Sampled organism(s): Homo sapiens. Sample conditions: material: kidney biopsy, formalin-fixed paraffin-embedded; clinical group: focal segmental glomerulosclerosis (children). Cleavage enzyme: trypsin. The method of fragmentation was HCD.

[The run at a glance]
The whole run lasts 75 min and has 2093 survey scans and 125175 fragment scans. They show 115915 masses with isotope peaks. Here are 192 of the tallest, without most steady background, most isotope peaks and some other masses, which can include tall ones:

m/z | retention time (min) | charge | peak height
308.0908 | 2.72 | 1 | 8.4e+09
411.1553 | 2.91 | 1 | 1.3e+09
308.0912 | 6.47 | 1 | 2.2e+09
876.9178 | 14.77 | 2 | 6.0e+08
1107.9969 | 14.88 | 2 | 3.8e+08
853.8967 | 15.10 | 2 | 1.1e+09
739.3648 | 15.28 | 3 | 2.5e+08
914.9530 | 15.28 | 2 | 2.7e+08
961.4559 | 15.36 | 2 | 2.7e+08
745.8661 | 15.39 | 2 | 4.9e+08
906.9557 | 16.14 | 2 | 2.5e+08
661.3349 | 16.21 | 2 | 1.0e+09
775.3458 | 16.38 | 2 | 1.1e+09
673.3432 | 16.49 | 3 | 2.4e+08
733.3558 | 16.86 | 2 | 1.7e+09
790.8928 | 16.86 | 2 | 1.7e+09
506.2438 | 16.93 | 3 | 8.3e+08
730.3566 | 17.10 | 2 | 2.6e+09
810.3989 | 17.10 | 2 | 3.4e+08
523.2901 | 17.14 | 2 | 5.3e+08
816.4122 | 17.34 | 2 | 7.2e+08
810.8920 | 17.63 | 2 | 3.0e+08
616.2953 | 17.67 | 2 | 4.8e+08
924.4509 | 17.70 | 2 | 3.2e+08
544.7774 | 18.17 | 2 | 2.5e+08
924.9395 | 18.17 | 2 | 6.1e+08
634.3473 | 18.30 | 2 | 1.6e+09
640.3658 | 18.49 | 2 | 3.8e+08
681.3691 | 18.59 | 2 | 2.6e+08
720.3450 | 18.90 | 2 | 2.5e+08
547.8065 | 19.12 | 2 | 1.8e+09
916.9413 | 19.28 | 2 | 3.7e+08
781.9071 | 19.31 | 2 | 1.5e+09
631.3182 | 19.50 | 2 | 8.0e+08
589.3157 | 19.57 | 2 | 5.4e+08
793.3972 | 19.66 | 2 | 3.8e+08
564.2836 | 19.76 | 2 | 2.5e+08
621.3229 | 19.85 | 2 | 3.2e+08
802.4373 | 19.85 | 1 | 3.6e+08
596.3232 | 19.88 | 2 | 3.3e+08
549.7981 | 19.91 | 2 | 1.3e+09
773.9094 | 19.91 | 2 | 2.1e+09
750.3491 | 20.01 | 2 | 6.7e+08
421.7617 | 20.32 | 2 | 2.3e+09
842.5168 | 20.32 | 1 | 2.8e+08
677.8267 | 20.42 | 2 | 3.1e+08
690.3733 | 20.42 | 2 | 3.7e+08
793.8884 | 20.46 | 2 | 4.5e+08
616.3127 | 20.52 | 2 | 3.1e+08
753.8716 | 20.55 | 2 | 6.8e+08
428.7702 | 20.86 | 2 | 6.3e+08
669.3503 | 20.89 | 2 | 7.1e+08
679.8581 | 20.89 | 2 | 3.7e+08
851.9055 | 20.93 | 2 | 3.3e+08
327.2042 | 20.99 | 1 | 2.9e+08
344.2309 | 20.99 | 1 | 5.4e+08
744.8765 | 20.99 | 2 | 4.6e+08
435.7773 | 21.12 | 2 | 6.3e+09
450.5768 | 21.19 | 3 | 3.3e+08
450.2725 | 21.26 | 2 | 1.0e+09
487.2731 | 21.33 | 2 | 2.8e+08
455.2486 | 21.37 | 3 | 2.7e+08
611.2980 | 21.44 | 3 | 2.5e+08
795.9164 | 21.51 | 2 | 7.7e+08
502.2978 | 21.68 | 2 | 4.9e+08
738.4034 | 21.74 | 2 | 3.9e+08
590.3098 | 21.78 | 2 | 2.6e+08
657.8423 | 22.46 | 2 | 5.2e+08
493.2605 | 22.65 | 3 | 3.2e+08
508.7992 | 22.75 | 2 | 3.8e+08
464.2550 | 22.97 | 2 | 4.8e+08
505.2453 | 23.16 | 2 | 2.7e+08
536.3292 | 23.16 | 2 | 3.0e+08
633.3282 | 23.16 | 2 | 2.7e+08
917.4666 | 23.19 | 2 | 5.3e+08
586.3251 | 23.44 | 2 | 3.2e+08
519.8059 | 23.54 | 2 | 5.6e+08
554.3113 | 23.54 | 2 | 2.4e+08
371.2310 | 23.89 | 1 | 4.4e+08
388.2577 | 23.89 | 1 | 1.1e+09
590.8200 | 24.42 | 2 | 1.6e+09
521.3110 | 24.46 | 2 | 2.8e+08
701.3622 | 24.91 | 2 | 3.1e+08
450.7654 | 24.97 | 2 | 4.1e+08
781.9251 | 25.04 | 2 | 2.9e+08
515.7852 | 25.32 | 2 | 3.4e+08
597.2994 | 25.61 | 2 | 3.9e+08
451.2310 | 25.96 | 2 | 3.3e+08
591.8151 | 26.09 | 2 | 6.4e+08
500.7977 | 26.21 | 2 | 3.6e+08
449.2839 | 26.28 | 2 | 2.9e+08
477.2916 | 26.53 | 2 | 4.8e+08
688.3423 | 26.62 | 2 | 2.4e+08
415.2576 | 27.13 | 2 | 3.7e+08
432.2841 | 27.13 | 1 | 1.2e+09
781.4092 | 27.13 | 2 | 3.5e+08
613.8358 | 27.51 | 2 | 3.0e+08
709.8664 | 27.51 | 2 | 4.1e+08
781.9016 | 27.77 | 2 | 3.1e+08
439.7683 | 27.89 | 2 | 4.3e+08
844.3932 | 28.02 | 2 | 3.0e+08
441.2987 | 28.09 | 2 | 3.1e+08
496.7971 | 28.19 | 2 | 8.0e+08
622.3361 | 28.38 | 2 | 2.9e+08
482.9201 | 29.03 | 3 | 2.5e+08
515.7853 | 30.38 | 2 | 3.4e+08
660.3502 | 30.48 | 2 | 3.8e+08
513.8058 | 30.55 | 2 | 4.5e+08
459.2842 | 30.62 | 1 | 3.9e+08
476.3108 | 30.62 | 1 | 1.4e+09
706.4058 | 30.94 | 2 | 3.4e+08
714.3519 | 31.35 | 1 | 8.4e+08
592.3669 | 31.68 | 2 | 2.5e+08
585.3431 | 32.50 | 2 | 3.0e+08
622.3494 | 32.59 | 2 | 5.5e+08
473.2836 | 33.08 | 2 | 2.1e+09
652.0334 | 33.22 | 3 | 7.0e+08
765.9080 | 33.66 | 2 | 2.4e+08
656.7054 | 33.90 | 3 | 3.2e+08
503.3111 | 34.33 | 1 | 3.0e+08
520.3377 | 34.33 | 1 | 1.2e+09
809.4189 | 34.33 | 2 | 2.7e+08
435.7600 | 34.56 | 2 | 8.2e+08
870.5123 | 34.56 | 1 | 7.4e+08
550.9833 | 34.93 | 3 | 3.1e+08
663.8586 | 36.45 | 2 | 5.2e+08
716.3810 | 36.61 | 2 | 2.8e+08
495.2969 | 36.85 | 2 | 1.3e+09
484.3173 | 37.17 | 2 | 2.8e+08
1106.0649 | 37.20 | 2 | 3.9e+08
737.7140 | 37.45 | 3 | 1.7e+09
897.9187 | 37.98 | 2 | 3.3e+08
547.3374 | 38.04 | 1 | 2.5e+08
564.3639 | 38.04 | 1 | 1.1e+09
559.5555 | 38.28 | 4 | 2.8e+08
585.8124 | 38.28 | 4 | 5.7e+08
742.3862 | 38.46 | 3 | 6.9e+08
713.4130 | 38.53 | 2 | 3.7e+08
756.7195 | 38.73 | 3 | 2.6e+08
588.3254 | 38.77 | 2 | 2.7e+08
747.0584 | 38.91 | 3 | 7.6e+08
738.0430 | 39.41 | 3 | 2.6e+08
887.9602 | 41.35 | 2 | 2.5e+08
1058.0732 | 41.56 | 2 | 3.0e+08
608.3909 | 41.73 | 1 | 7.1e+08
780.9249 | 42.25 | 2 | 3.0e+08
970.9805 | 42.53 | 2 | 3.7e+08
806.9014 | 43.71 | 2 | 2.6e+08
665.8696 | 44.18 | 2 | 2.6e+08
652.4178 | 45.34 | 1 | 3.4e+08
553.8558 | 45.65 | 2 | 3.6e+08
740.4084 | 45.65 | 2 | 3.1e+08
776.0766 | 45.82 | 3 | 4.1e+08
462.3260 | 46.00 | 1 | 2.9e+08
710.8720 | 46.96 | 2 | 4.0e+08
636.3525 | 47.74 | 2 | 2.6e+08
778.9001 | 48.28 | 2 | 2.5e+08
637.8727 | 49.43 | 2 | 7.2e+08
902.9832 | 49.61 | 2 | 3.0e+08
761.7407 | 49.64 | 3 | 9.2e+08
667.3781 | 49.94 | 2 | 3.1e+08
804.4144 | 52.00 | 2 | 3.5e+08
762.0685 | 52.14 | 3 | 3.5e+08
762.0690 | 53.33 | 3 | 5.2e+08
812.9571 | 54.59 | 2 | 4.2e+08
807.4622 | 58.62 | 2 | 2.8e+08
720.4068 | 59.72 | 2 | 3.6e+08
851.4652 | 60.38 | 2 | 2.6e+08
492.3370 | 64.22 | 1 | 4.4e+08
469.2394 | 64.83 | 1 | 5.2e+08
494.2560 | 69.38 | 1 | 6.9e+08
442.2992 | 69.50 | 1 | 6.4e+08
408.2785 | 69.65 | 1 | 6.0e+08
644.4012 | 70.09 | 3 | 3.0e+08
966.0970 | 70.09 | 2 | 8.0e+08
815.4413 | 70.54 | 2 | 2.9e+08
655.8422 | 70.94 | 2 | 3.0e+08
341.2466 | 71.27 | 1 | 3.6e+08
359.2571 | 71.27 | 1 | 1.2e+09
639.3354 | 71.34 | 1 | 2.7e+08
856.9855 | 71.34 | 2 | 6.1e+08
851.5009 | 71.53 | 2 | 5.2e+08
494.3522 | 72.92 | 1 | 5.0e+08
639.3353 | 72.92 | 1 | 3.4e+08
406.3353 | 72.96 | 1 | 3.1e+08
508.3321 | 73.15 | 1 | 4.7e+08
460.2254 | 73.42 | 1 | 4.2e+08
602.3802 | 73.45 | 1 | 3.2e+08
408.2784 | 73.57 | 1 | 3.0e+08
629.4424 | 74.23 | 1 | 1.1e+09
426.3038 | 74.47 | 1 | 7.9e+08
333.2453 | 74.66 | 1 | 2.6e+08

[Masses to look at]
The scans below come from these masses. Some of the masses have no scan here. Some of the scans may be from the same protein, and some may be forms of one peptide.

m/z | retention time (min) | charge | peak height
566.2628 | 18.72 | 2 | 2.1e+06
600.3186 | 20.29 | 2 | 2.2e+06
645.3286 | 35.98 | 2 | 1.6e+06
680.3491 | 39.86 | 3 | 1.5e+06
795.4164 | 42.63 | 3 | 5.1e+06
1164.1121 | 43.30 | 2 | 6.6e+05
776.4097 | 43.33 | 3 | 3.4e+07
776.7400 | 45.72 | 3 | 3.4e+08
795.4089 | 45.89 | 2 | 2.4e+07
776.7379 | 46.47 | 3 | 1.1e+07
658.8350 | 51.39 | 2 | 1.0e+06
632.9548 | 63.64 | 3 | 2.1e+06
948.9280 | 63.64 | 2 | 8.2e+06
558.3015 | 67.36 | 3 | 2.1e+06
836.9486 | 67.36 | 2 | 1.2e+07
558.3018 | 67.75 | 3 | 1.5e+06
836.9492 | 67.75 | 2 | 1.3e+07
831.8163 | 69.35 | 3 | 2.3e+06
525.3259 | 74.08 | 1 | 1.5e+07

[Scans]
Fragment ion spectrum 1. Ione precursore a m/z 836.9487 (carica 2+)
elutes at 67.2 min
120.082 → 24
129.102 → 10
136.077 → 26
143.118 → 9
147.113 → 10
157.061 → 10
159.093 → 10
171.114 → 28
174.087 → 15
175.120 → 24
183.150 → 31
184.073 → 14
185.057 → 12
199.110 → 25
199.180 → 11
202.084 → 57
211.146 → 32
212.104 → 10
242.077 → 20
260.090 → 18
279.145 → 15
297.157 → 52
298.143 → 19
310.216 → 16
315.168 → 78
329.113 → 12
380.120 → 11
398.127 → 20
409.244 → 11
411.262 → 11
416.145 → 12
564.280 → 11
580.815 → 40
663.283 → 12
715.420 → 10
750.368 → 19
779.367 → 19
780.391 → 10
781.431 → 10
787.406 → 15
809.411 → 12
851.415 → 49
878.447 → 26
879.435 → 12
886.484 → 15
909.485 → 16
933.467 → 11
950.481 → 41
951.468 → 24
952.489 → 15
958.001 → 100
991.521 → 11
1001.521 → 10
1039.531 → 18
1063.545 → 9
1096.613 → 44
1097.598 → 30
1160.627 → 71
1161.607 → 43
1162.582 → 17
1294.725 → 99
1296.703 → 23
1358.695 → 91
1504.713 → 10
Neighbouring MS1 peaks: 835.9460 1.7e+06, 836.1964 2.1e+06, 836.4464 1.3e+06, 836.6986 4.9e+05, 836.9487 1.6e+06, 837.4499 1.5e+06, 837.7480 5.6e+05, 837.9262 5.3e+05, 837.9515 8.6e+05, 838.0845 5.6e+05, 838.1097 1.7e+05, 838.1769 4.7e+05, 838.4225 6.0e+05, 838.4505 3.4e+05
Candidates: {"NSLPTPIVTWLM[Oxidation]ER": 0.99}
Source protein: Flavin-containing monooxygenase 1 (FMO1, Q01740)
Annotated peaks: 159.093 [imm W], 174.087 [a2], 175.120 [y1], 184.073 [b2-H2O], 185.057 [b2-NH3], 202.084 [b2], 297.157 [b3-H2O], 298.143 [b3-NH3], 310.216 [internal PIV], 315.168 [b3], 409.244 [internal LPTP], 411.262 [internal TPIV], 564.280 [y4], 580.815 [y9++], 750.368 [y5], 851.415 [y6], 886.484 [y7-CH4SO], 933.467 [y7-NH3], 950.481 [y7], 1160.627 [y9], 1294.725 [y11-CH4SO]

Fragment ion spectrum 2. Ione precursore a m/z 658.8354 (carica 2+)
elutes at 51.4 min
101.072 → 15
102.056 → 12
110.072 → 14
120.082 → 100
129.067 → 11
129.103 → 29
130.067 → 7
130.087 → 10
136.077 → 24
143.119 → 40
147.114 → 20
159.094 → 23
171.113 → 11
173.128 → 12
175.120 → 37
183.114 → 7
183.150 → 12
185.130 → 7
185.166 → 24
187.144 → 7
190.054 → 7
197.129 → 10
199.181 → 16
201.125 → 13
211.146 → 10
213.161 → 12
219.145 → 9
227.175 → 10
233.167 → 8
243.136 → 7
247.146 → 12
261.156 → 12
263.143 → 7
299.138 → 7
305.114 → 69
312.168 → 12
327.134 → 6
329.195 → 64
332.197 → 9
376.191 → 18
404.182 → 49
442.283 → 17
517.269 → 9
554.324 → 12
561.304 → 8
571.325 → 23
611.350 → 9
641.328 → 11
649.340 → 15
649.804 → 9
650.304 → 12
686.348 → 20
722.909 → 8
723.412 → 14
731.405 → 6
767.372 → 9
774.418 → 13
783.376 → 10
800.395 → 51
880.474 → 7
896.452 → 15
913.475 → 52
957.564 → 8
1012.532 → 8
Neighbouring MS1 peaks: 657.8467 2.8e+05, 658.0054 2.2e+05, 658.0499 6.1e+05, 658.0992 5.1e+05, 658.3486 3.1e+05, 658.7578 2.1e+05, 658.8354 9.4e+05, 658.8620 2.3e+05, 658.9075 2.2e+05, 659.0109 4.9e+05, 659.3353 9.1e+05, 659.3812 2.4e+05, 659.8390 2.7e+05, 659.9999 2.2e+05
Candidates: {"[Formyl]-EFVLNDELPGR": 0.90}
Source protein: Flavin-containing monooxygenase 1 (FMO1, Q01740)
Annotated peaks: 102.056 [imm E], 120.082 [imm F], 175.120 [y1], 183.150 [internal LP-CO], 185.166 [internal VL-CO], 211.146 [internal LP], 213.161 [internal VL], 243.136 [internal EL], 247.146 [internal FV], 305.114 [b2], 312.168 [y3-NH3], 329.195 [y3], 376.191 [a3], 404.182 [b3], 442.283 [y4], 517.269 [b4], 571.325 [y5], 686.348 [y6], 783.376 [y7-NH3], 800.395 [y7], 896.452 [y8-NH3], 913.475 [y8], 1012.532 [y9]

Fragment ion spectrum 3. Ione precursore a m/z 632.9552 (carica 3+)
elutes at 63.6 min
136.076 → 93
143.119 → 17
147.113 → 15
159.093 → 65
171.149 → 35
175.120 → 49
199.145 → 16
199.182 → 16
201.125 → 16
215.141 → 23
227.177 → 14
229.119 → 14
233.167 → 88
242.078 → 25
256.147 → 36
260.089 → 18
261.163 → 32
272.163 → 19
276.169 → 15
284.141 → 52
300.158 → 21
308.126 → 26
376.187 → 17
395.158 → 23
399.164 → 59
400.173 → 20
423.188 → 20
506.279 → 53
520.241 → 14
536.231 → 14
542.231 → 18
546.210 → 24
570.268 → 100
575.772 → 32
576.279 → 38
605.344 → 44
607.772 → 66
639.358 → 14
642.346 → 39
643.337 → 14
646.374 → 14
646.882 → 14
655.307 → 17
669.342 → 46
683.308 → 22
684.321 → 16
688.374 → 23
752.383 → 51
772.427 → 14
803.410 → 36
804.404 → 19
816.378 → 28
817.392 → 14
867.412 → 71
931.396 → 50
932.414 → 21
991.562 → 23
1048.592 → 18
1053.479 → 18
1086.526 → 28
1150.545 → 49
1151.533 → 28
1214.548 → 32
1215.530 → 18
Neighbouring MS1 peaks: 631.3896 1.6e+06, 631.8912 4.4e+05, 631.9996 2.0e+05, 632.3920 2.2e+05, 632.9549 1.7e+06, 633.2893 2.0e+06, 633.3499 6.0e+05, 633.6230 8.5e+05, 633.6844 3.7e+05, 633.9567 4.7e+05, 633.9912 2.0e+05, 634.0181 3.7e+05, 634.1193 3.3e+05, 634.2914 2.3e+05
Candidates: {"IFDSGYPWDM[Oxidation]VFM[Oxidation]TR": 0.99}
Source protein: Flavin-containing monooxygenase 1 (FMO1, Q01740)
Annotated peaks: 136.076 [imm Y], 159.093 [imm W], 175.120 [y1], 233.167 [a2], 242.078 [internal DSG-H2O], 260.089 [internal DSG], 261.163 [b2], 276.169 [y2], 308.126 [internal SGY], 376.187 [b3], 400.173 [y6-NH3++], 520.241 [b5], 570.268 [y4], 575.772 [y9-CH4SO++], 576.279 [y9-CH4SO++ iso1], 605.344 [y5-CH4SO], 607.772 [y9++], 655.307 [a6], 669.342 [y5], 683.308 [b6], 752.383 [y6-CH4SO], 816.378 [y6], 867.412 [y7-CH4SO], 931.396 [y7], 1150.545 [y9-CH4SO], 1214.548 [y9]

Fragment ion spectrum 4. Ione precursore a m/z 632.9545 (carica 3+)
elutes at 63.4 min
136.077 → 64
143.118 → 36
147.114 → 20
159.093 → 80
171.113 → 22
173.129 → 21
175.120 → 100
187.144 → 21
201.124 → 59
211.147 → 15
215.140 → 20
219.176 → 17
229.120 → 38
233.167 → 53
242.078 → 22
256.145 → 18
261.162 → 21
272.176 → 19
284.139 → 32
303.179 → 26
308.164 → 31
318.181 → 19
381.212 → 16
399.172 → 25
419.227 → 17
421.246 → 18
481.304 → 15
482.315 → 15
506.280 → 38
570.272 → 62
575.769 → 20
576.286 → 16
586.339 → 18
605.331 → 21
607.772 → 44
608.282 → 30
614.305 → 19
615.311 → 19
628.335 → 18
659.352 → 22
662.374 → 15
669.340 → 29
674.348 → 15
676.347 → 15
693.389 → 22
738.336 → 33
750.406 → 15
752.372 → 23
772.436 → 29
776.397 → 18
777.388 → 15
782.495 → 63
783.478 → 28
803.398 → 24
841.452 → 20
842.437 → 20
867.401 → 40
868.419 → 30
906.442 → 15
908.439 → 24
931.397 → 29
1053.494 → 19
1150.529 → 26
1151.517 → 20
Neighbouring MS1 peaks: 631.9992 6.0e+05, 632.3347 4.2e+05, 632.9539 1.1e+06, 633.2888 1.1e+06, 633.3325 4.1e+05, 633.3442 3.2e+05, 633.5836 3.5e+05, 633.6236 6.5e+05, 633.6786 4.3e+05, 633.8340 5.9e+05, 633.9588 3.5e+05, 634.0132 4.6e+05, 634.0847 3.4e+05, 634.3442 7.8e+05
Same precursor as scan 3 and at about the same time. Recurring here: that scan's b2, y1, y4, y5, y7 and y9++.
Candidates: {"IFDSGYPWDM[Oxidation]VFM[Oxidation]TR": 0.90}
Source protein: Flavin-containing monooxygenase 1 (FMO1, Q01740)
Annotated peaks: 136.077 [imm Y], 159.093 [imm W], 175.120 [y1], 233.167 [a2], 261.162 [b2], 570.272 [y4], 575.769 [y9-CH4SO++], 607.772 [y9++], 669.340 [y5], 867.401 [y7-CH4SO], 931.397 [y7]

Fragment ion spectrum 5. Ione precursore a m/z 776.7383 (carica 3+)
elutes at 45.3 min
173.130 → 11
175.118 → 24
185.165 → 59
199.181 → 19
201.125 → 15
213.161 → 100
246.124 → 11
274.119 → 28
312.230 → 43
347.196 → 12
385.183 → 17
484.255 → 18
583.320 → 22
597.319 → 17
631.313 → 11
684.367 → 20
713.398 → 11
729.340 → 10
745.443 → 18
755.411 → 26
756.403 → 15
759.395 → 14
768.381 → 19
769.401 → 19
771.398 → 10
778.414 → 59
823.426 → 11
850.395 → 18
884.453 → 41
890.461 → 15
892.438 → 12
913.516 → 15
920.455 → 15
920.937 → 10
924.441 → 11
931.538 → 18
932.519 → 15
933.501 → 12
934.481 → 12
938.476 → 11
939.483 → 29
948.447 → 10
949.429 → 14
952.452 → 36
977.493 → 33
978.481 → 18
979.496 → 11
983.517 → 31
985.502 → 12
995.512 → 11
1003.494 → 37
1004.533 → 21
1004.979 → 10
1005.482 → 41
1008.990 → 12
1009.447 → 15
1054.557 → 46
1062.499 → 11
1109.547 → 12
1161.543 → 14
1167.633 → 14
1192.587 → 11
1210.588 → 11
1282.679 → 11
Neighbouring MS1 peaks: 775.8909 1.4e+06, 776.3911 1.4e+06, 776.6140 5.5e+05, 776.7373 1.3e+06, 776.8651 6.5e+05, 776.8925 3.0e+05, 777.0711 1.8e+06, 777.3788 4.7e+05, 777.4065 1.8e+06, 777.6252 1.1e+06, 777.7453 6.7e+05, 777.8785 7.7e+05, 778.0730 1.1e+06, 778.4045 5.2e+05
Candidates: {"VLVIGM[Oxidation]GN[Deamidated]SGTDIAVEASHLAEK": 0.90}
Source protein: Flavin-containing monooxygenase 1 (FMO1, Q01740)
Annotated peaks: 185.165 [a2], 213.161 [b2], 312.230 [b3], 347.196 [y3], 684.367 [y6], 755.411 [y7], 850.395 [y17++], 884.453 [y8], 952.452 [y19++], 983.517 [y9], 1008.990 [y20++], 1054.557 [y10], 1161.543 [b12], 1167.633 [y11], 1282.679 [y12]

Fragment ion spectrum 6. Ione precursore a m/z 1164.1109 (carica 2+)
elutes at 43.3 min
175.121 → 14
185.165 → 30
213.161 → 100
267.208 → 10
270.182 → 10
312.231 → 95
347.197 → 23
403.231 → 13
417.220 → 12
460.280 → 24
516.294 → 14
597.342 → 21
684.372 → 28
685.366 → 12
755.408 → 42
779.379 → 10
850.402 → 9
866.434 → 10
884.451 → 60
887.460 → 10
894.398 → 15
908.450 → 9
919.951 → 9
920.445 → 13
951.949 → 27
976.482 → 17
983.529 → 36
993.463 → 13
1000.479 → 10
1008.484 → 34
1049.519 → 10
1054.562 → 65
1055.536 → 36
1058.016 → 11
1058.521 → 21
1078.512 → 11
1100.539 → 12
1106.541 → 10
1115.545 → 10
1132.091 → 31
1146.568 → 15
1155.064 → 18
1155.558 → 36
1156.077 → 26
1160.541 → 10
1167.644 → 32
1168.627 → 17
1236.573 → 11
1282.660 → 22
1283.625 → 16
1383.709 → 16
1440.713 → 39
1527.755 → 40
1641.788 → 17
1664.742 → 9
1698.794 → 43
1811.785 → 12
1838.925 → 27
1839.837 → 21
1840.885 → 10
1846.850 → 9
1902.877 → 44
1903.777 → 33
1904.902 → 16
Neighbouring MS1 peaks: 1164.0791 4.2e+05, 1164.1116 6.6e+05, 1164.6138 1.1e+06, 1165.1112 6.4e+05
Against scan 5, the neutral mass is about 0.99 Da lighter. The peaks in common include scan 5's y3, y6, y7, y8, y9, y10, y11 and y12. Shifted by that mass, divided by the ion's charge: that scan's b12 to 1160.541, y19++ to 951.949, y20++ to 1008.484.
Candidates: {"VLVIGM[Oxidation]GNSGTDIAVEASHLAEK": 0.99}
Source protein: Flavin-containing monooxygenase 1 (FMO1, Q01740)
Annotated peaks: 185.165 [a2], 213.161 [b2], 270.182 [internal VIG], 312.231 [b3], 347.197 [y3], 417.220 [internal VIGM[Oxidation]], 460.280 [y4], 597.342 [y5], 684.372 [y6], 755.408 [y7], 866.434 [y8-H2O], 884.451 [y8], 887.460 [b9], 919.951 [y19-CH4SO++], 920.445 [y19-CH4SO++ iso1], 951.949 [y19++], 983.529 [y9], 1008.484 [y20++], 1049.519 [y21-NH3++], 1054.562 [y10], 1058.016 [y21++], 1058.521 [y21++ iso1], 1160.541 [b12], 1167.644 [y11], 1282.660 [y12], 1383.709 [y13], 1440.713 [y14], 1527.755 [y15], 1641.788 [y16], 1902.877 [y19]

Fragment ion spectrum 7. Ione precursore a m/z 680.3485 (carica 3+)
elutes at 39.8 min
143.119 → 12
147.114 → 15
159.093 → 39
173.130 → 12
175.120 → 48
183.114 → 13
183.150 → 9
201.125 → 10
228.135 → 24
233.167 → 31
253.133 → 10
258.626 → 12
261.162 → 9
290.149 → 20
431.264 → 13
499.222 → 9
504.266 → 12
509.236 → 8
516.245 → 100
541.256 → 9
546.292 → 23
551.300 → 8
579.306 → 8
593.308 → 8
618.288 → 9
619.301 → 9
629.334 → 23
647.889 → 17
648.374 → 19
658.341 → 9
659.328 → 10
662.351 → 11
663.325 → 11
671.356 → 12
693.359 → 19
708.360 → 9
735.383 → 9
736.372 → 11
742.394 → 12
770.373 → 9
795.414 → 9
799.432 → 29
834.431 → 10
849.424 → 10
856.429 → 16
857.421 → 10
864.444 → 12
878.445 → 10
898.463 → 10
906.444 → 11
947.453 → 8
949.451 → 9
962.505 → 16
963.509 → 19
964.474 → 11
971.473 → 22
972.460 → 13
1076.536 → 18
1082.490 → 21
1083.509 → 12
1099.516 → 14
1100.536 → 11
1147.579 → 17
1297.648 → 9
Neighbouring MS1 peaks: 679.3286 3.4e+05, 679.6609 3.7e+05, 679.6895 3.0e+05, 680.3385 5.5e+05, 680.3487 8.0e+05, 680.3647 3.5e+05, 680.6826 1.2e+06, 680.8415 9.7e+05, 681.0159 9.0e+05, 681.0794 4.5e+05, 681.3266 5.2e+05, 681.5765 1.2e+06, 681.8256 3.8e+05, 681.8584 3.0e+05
Candidates: {"INNWLNHANYGLIPEDR": 0.99}
Source protein: Flavin-containing monooxygenase 1 (FMO1, Q01740)
Annotated peaks: 159.093 [imm W], 175.120 [y1], 228.135 [b2], 258.626 [y4++], 290.149 [y2], 499.222 [y4-NH3], 516.245 [y4], 629.334 [y5], 799.432 [y7], 849.424 [y14++], 906.444 [y15++], 962.505 [y8], 963.509 [y8 iso1], 1076.536 [y9], 1147.579 [y10]
Probable co-eluting peptide: FLQDYFDGNLK (2+), giving 147.114 [y1], 261.162 [b2], 431.264 [y4], 546.292 [y5], 693.359 [y6], 856.429 [y7], 1099.516 [y9]

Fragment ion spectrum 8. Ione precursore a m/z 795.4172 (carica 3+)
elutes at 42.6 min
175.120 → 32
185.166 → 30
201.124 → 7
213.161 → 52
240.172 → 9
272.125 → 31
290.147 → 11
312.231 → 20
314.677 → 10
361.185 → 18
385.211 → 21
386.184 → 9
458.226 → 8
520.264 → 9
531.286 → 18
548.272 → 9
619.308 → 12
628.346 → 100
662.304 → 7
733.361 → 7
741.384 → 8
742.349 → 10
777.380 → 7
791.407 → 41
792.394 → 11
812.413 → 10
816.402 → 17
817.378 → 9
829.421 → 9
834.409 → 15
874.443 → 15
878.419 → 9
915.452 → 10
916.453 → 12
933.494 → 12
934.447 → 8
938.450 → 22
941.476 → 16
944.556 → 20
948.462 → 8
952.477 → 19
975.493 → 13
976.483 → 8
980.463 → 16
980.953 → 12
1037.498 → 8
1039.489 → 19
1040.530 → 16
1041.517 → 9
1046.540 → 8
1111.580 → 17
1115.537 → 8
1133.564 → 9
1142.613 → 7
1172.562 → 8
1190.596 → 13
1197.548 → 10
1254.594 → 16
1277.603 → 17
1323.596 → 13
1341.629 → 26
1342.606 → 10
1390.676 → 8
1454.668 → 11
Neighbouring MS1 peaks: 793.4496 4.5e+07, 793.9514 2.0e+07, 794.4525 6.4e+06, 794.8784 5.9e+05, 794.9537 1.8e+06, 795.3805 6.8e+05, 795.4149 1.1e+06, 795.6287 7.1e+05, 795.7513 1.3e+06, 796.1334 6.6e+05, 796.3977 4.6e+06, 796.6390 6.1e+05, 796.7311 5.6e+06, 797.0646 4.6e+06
Candidates: {"VLVIGM[Oxidation]GNSGTDIAVEASH[Carbamidomethyl]LAEK": 0.35, "another sequence or form": 0.65}
Source protein: Flavin-containing monooxygenase 1 (FMO1, Q01740), if the peptide is right
Annotated peaks: 185.166 [a2], 213.161 [b2], 312.231 [b3], 741.384 [y6], 812.413 [y7], 878.419 [y17++], 941.476 [y8], 948.462 [y19-CH4SO++], 980.463 [y19++], 1040.530 [y9], 1046.540 [b21-NH3++], 1111.580 [y10]

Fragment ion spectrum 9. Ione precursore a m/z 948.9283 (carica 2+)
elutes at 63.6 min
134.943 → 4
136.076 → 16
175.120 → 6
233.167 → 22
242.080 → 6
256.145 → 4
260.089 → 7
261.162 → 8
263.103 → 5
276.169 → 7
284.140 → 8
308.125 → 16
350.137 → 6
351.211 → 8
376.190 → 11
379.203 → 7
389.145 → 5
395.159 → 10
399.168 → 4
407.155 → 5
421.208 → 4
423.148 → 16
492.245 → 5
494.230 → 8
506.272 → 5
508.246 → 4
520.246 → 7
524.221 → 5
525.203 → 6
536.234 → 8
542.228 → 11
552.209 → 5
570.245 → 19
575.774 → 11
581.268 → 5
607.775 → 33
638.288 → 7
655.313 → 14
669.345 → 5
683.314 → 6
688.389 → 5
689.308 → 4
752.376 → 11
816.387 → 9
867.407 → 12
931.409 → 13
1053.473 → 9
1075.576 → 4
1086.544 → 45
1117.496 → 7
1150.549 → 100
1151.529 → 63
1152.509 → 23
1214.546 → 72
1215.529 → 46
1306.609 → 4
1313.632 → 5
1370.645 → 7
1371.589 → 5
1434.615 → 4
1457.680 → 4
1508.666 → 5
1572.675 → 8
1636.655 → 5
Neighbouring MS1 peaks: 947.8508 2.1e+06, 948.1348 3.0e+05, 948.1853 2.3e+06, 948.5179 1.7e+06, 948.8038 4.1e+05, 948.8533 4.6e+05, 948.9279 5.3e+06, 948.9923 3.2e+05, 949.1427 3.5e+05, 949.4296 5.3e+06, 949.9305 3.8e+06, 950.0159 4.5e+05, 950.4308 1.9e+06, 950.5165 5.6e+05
Same neutral mass as scan 4, in a different charge state and at about the same time. Shared peaks include that scan's b2, y1, y5, y7 and y9++.
Candidates: {"IFDSGYPWDM[Oxidation]VFM[Oxidation]TR": 0.99}
Source protein: Flavin-containing monooxygenase 1 (FMO1, Q01740)
Annotated peaks: 136.076 [imm Y], 175.120 [y1], 233.167 [a2], 242.080 [internal DSG-H2O], 260.089 [internal DSG], 261.162 [b2], 276.169 [y2], 308.125 [internal SGY], 350.137 [internal FDS], 376.190 [b3], 399.168 [internal PWD], 520.246 [b5], 575.774 [y9-CH4SO++], 607.775 [y9++], 655.313 [a6], 669.345 [y5], 683.314 [b6], 689.308 [y10++], 816.387 [y6], 867.407 [y7-CH4SO], 931.409 [y7], 1117.496 [y8], 1150.549 [y9-CH4SO], 1214.546 [y9], 1434.615 [y11]

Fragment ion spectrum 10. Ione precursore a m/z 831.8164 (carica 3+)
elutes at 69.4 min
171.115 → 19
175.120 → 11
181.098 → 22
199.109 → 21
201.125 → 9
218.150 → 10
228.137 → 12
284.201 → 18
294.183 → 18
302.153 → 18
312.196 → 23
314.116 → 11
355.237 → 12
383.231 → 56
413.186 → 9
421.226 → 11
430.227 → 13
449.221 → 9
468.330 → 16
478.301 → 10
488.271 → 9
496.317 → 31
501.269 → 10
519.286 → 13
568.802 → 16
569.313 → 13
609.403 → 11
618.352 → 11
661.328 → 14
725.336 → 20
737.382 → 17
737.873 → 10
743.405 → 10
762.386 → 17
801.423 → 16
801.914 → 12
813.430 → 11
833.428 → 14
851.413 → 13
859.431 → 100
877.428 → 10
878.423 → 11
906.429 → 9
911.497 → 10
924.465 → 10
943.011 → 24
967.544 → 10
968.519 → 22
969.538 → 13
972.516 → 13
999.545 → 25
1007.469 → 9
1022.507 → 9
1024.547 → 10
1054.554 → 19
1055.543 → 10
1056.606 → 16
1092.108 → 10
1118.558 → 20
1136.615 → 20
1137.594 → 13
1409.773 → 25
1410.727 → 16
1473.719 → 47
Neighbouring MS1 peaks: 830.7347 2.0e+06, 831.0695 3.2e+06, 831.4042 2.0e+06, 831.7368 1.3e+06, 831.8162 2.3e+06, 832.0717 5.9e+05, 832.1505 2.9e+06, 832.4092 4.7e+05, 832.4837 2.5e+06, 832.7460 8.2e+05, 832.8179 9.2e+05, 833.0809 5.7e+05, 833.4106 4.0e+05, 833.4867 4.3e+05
Candidates: {"PTLAIIGLIKPLGSM[Oxidation]IPTGETQAR": 0.85, "PTLAIIGLIKP[Oxidation]LGSMIPTGETQAR": 0.15}
The fragments leave the site open.
Source protein: Flavin-containing monooxygenase 1 (FMO1, Q01740)
Annotated peaks (best match): 171.115 [a2], 175.120 [y1], 181.098 [b2-H2O], 199.109 [b2], 284.201 [a3], 294.183 [b3-H2O], 312.196 [b3], 355.237 [a4], 383.231 [b4], 478.301 [b5-H2O], 496.317 [b5], 609.403 [b6], 661.328 [y6], 737.382 [y14++], 762.386 [y7], 801.423 [y15++], 859.431 [y8], 943.011 [y18++], 972.516 [y9], 999.545 [y19++], 1473.719 [y14]

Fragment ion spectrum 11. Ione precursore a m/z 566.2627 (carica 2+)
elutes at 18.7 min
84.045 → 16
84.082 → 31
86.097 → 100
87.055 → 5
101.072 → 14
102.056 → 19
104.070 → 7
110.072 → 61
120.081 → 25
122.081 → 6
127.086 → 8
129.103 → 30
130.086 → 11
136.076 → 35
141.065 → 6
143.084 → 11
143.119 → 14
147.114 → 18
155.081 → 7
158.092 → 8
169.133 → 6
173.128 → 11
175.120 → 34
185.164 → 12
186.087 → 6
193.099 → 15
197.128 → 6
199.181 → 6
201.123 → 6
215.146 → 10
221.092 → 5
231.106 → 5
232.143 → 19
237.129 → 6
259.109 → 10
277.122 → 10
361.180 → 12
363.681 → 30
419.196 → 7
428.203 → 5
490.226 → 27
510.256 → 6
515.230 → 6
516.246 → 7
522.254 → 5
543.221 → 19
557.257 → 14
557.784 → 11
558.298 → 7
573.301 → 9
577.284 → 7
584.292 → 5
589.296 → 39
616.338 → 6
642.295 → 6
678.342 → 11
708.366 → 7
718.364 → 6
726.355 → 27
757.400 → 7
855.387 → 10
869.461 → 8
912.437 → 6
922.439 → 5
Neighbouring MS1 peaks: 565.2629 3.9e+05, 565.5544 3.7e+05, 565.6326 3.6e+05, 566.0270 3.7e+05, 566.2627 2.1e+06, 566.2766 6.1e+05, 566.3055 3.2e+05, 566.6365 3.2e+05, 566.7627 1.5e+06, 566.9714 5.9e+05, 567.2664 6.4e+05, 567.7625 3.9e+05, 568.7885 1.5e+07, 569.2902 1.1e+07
Candidates: {"[Formyl]-FTEHVEEGR": 0.90}
Source protein: Flavin-containing monooxygenase 1 (FMO1, Q01740)
Annotated peaks: 84.045 [imm E-H2O], 102.056 [imm E], 110.072 [imm H], 120.081 [imm F], 158.092 [y1-NH3], 175.120 [y1], 232.143 [y2], 259.109 [b2-H2O], 277.122 [b2], 361.180 [y3], 363.681 [y6++], 419.196 [y7-H2O++], 428.203 [y7++], 490.226 [y4], 515.230 [a4], 543.221 [b4], 557.257 [precursor-H2O++], 589.296 [y5], 642.295 [b5], 726.355 [y6], 855.387 [y7]

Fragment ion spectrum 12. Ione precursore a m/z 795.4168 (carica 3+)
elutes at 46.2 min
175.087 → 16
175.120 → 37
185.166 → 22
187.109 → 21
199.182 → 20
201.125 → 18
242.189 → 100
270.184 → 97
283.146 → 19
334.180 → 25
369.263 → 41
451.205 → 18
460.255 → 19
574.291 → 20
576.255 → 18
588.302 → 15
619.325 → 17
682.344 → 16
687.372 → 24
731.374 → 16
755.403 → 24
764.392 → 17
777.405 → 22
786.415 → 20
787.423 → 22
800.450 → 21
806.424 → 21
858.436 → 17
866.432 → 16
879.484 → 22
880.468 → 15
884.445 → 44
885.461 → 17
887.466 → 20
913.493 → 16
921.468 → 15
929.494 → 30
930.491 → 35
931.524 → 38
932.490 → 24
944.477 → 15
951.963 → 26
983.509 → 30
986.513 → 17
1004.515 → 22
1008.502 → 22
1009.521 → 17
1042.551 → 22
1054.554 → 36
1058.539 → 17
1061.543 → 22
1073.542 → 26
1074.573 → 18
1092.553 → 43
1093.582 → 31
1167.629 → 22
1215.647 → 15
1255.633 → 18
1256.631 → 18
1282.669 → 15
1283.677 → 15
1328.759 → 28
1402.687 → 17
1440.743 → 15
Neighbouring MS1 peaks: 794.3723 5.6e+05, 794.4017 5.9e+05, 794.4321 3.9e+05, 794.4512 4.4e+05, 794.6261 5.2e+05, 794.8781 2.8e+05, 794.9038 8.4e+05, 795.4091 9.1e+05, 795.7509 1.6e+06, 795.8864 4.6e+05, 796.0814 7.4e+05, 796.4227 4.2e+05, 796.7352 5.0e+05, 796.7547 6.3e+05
Against scan 6, the neutral mass is about 57.02 Da heavier. Recurring here: that scan's y8, y9, y10, y11, y12, y14, y19++ and y20++. Shifted by that mass: scan 6's b2 to 270.184, b9 to 944.477.
Candidates: {"[Carbamidomethyl]-VLVIGM[Oxidation]GNSGTDIAVEASHLAEK": 0.60, "another sequence or form": 0.40}
Source protein: Flavin-containing monooxygenase 1 (FMO1, Q01740), if the peptide is right
Annotated peaks: 242.189 [a2], 270.184 [b2], 334.180 [y6-NH3++], 755.403 [y7], 764.392 [y15++], 866.432 [y8-H2O], 884.445 [y8], 944.477 [b9], 951.963 [y19++], 983.509 [y9], 1008.502 [y20++], 1054.554 [y10], 1167.629 [y11], 1282.669 [y12], 1283.677 [y12 iso1], 1440.743 [y14]

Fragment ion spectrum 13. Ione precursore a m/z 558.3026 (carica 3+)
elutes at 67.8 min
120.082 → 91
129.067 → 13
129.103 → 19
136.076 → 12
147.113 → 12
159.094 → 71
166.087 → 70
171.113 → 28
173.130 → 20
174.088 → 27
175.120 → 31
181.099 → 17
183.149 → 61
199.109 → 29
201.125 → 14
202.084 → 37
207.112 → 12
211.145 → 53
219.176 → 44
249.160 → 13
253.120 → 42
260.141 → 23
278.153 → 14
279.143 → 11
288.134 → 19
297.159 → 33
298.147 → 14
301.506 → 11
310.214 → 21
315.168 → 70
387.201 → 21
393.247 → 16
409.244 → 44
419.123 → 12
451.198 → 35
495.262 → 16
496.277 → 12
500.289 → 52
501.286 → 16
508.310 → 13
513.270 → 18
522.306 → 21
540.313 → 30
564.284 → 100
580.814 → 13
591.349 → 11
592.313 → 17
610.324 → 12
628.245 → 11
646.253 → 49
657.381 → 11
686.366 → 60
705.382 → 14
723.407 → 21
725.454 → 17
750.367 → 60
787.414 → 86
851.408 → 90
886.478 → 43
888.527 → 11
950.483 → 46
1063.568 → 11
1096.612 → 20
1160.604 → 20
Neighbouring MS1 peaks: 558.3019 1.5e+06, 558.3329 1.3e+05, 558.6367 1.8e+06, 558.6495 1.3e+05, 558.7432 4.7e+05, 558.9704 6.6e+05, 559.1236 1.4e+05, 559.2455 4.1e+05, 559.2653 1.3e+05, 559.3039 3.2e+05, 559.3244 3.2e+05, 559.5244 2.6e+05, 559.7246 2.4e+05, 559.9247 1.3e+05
The same neutral mass as scan 1, at another charge. The peaks in common include that scan's b2, b3, y1, y4, y5, y6, y7 and y9++.
Candidates: {"NSLPTPIVTWLM[Oxidation]ER": 0.99}
Source protein: Flavin-containing monooxygenase 1 (FMO1, Q01740)
Annotated peaks: 159.094 [imm W], 174.088 [a2], 175.120 [y1], 202.084 [b2], 297.159 [b3-H2O], 310.214 [internal PIV], 315.168 [b3], 387.201 [y3-CH4SO], 451.198 [y3], 495.262 [b5-H2O], 500.289 [y4-CH4SO], 513.270 [b5], 564.284 [y4], 580.814 [y9++], 592.313 [b6-H2O], 610.324 [b6], 686.366 [y5-CH4SO], 723.407 [b7], 750.367 [y5], 787.414 [y6-CH4SO], 851.408 [y6], 886.478 [y7-CH4SO], 950.483 [y7], 1063.568 [y8]

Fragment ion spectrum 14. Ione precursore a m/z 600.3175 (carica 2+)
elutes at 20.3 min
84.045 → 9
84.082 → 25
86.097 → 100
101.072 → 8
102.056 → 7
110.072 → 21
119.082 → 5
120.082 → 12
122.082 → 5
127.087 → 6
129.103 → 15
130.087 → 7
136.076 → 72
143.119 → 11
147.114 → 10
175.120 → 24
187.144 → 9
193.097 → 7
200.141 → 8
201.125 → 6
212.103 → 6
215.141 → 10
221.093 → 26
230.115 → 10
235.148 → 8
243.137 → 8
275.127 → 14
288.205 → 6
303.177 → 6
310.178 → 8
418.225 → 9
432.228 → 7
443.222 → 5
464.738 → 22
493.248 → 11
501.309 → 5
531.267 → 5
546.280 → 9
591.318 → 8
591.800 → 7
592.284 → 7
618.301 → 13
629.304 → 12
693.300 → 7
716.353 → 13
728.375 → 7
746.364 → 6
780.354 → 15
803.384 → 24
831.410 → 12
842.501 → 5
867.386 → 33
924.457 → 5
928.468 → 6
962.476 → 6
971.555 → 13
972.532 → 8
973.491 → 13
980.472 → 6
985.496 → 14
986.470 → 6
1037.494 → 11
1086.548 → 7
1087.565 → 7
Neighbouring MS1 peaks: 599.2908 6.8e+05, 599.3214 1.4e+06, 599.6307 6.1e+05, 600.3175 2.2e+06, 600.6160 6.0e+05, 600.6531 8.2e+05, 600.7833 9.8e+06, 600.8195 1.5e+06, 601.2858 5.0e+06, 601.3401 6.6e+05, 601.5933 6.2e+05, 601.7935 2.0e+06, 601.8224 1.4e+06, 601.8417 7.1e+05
Candidates: {"LTGPGK[Formyl]WEGAR": 0.90}
Source protein: Flavin-containing monooxygenase 1 (FMO1, Q01740)
Annotated peaks: 84.045 [imm E-H2O], 86.097 [imm L/I], 102.056 [imm E], 175.120 [y1], 187.144 [a2], 212.103 [internal GPG], 215.141 [b2], 303.177 [y3], 432.228 [y4], 464.738 [y8++], 493.248 [y9++], 591.318 [precursor-H2O++], 591.800 [precursor-NH3++], 618.301 [y5], 831.410 [y7], 928.468 [y8], 985.496 [y9], 1086.548 [y10]

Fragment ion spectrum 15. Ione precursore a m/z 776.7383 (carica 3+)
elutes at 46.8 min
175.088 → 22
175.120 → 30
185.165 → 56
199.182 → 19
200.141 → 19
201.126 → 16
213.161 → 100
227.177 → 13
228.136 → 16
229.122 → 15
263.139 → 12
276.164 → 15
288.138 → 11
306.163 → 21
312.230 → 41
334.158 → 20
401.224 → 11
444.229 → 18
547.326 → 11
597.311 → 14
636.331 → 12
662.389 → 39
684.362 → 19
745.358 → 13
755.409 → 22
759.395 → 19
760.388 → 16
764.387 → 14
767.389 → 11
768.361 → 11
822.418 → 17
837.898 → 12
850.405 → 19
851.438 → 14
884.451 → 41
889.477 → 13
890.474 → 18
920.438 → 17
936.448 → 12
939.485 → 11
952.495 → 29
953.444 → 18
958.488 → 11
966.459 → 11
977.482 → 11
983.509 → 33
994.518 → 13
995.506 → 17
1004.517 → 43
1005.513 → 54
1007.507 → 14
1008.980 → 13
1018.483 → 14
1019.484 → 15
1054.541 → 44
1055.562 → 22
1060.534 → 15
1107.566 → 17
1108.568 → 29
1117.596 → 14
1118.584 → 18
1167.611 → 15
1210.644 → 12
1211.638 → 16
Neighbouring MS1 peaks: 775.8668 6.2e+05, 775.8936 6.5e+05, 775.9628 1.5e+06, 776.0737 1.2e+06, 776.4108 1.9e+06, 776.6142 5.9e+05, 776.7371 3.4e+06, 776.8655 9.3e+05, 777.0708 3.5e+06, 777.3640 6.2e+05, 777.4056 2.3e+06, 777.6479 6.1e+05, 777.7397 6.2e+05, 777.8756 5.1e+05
The same precursor as scan 5. The peaks in common include scan 5's b3, y6, y7, y8, y9, y10, y17++ and y20++.
Candidates: {"VLVIGM[Oxidation]GN[Deamidated]SGTDIAVEASHLAEK": 0.85, "another sequence or form": 0.15}
Source protein: Flavin-containing monooxygenase 1 (FMO1, Q01740)
Annotated peaks: 185.165 [a2], 213.161 [b2], 312.230 [b3], 684.362 [y6], 755.409 [y7], 764.387 [y15++], 850.405 [y17++], 884.451 [y8], 983.509 [y9], 1008.980 [y20++], 1054.541 [y10]

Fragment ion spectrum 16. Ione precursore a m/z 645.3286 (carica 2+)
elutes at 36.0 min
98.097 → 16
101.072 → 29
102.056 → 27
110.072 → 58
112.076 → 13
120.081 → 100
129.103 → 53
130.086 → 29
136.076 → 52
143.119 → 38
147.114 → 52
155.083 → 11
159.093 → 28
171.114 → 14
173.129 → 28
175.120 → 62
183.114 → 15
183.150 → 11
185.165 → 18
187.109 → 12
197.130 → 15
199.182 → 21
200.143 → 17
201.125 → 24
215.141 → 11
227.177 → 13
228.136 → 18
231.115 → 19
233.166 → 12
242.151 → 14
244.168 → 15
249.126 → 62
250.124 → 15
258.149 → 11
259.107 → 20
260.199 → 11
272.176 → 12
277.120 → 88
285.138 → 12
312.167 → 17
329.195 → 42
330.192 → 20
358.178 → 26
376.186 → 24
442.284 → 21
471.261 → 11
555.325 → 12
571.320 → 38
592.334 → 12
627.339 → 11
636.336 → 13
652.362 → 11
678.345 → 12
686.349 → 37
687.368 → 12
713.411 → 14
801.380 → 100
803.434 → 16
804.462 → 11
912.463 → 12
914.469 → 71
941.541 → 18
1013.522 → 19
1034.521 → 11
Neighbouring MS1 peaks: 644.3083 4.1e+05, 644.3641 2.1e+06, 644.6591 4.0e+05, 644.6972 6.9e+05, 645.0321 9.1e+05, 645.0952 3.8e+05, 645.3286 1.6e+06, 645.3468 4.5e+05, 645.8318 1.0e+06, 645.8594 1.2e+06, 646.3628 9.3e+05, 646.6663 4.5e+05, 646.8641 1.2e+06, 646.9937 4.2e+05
Relative to scan 2, this peptide measures about 27.01 Da lighter. Shared peaks include scan 2's y1, y3, y4, y5 and y6.
Candidates: {"EFVLN[Deamidated]DELPGR": 0.99}
Source protein: Flavin-containing monooxygenase 1 (FMO1, Q01740)
Annotated peaks: 102.056 [a1], 120.081 [imm F], 155.083 [internal PG], 175.120 [y1], 249.126 [a2], 259.107 [b2-H2O], 277.120 [b2], 312.167 [y3-NH3], 329.195 [y3], 358.178 [b3-H2O], 376.186 [b3], 442.284 [y4], 471.261 [b4-H2O], 571.320 [y5], 686.349 [y6], 801.380 [y7], 914.469 [y8], 1013.522 [y9]

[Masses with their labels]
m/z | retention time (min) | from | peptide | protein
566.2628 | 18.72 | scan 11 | [Formyl]-FTEHVEEGR | FMO1
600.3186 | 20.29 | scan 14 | LTGPGK[Formyl]WEGAR | FMO1
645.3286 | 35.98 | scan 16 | EFVLN[Deamidated]DELPGR | FMO1
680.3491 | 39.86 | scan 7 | INNWLNHANYGLIPEDR | FMO1
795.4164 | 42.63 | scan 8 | VLVIGM[Oxidation]GNSGTDIAVEASH[Carbamidomethyl]LAEK (only a guess) | FMO1, if the peptide is right
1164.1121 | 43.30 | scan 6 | VLVIGM[Oxidation]GNSGTDIAVEASHLAEK | FMO1
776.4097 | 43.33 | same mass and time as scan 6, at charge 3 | VLVIGM[Oxidation]GNSGTDIAVEASHLAEK | FMO1
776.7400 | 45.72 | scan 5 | VLVIGM[Oxidation]GN[Deamidated]SGTDIAVEASHLAEK | FMO1
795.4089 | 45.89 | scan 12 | [Carbamidomethyl]-VLVIGM[Oxidation]GNSGTDIAVEASHLAEK (uncertain) | FMO1, if the peptide is right
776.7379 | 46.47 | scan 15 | VLVIGM[Oxidation]GN[Deamidated]SGTDIAVEASHLAEK | FMO1
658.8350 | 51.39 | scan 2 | [Formyl]-EFVLNDELPGR | FMO1
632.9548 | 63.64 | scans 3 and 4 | IFDSGYPWDM[Oxidation]VFM[Oxidation]TR | FMO1
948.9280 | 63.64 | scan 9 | IFDSGYPWDM[Oxidation]VFM[Oxidation]TR | FMO1
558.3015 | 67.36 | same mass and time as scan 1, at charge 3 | NSLPTPIVTWLM[Oxidation]ER | FMO1
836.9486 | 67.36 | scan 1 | NSLPTPIVTWLM[Oxidation]ER | FMO1
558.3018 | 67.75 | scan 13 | NSLPTPIVTWLM[Oxidation]ER | FMO1
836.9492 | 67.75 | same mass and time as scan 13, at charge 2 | NSLPTPIVTWLM[Oxidation]ER | FMO1
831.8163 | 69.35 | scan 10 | PTLAIIGLIKPLGSM[Oxidation]IPTGETQAR (site uncertain) | FMO1
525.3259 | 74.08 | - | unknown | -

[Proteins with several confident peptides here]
- Scans 1, 2, 3, 4, 5, 6, 7, 9, 10, 11, 13, 14, 15 and 16: 8 peptides of Flavin-containing monooxygenase 1 (FMO1, Q01740). These scans cover residues 43-51, 187-209, 224-238, 245-258, 260-276, 281-291, 364-387 and 475-485 of its 532 residues. Scans 8 and 12 may belong here too.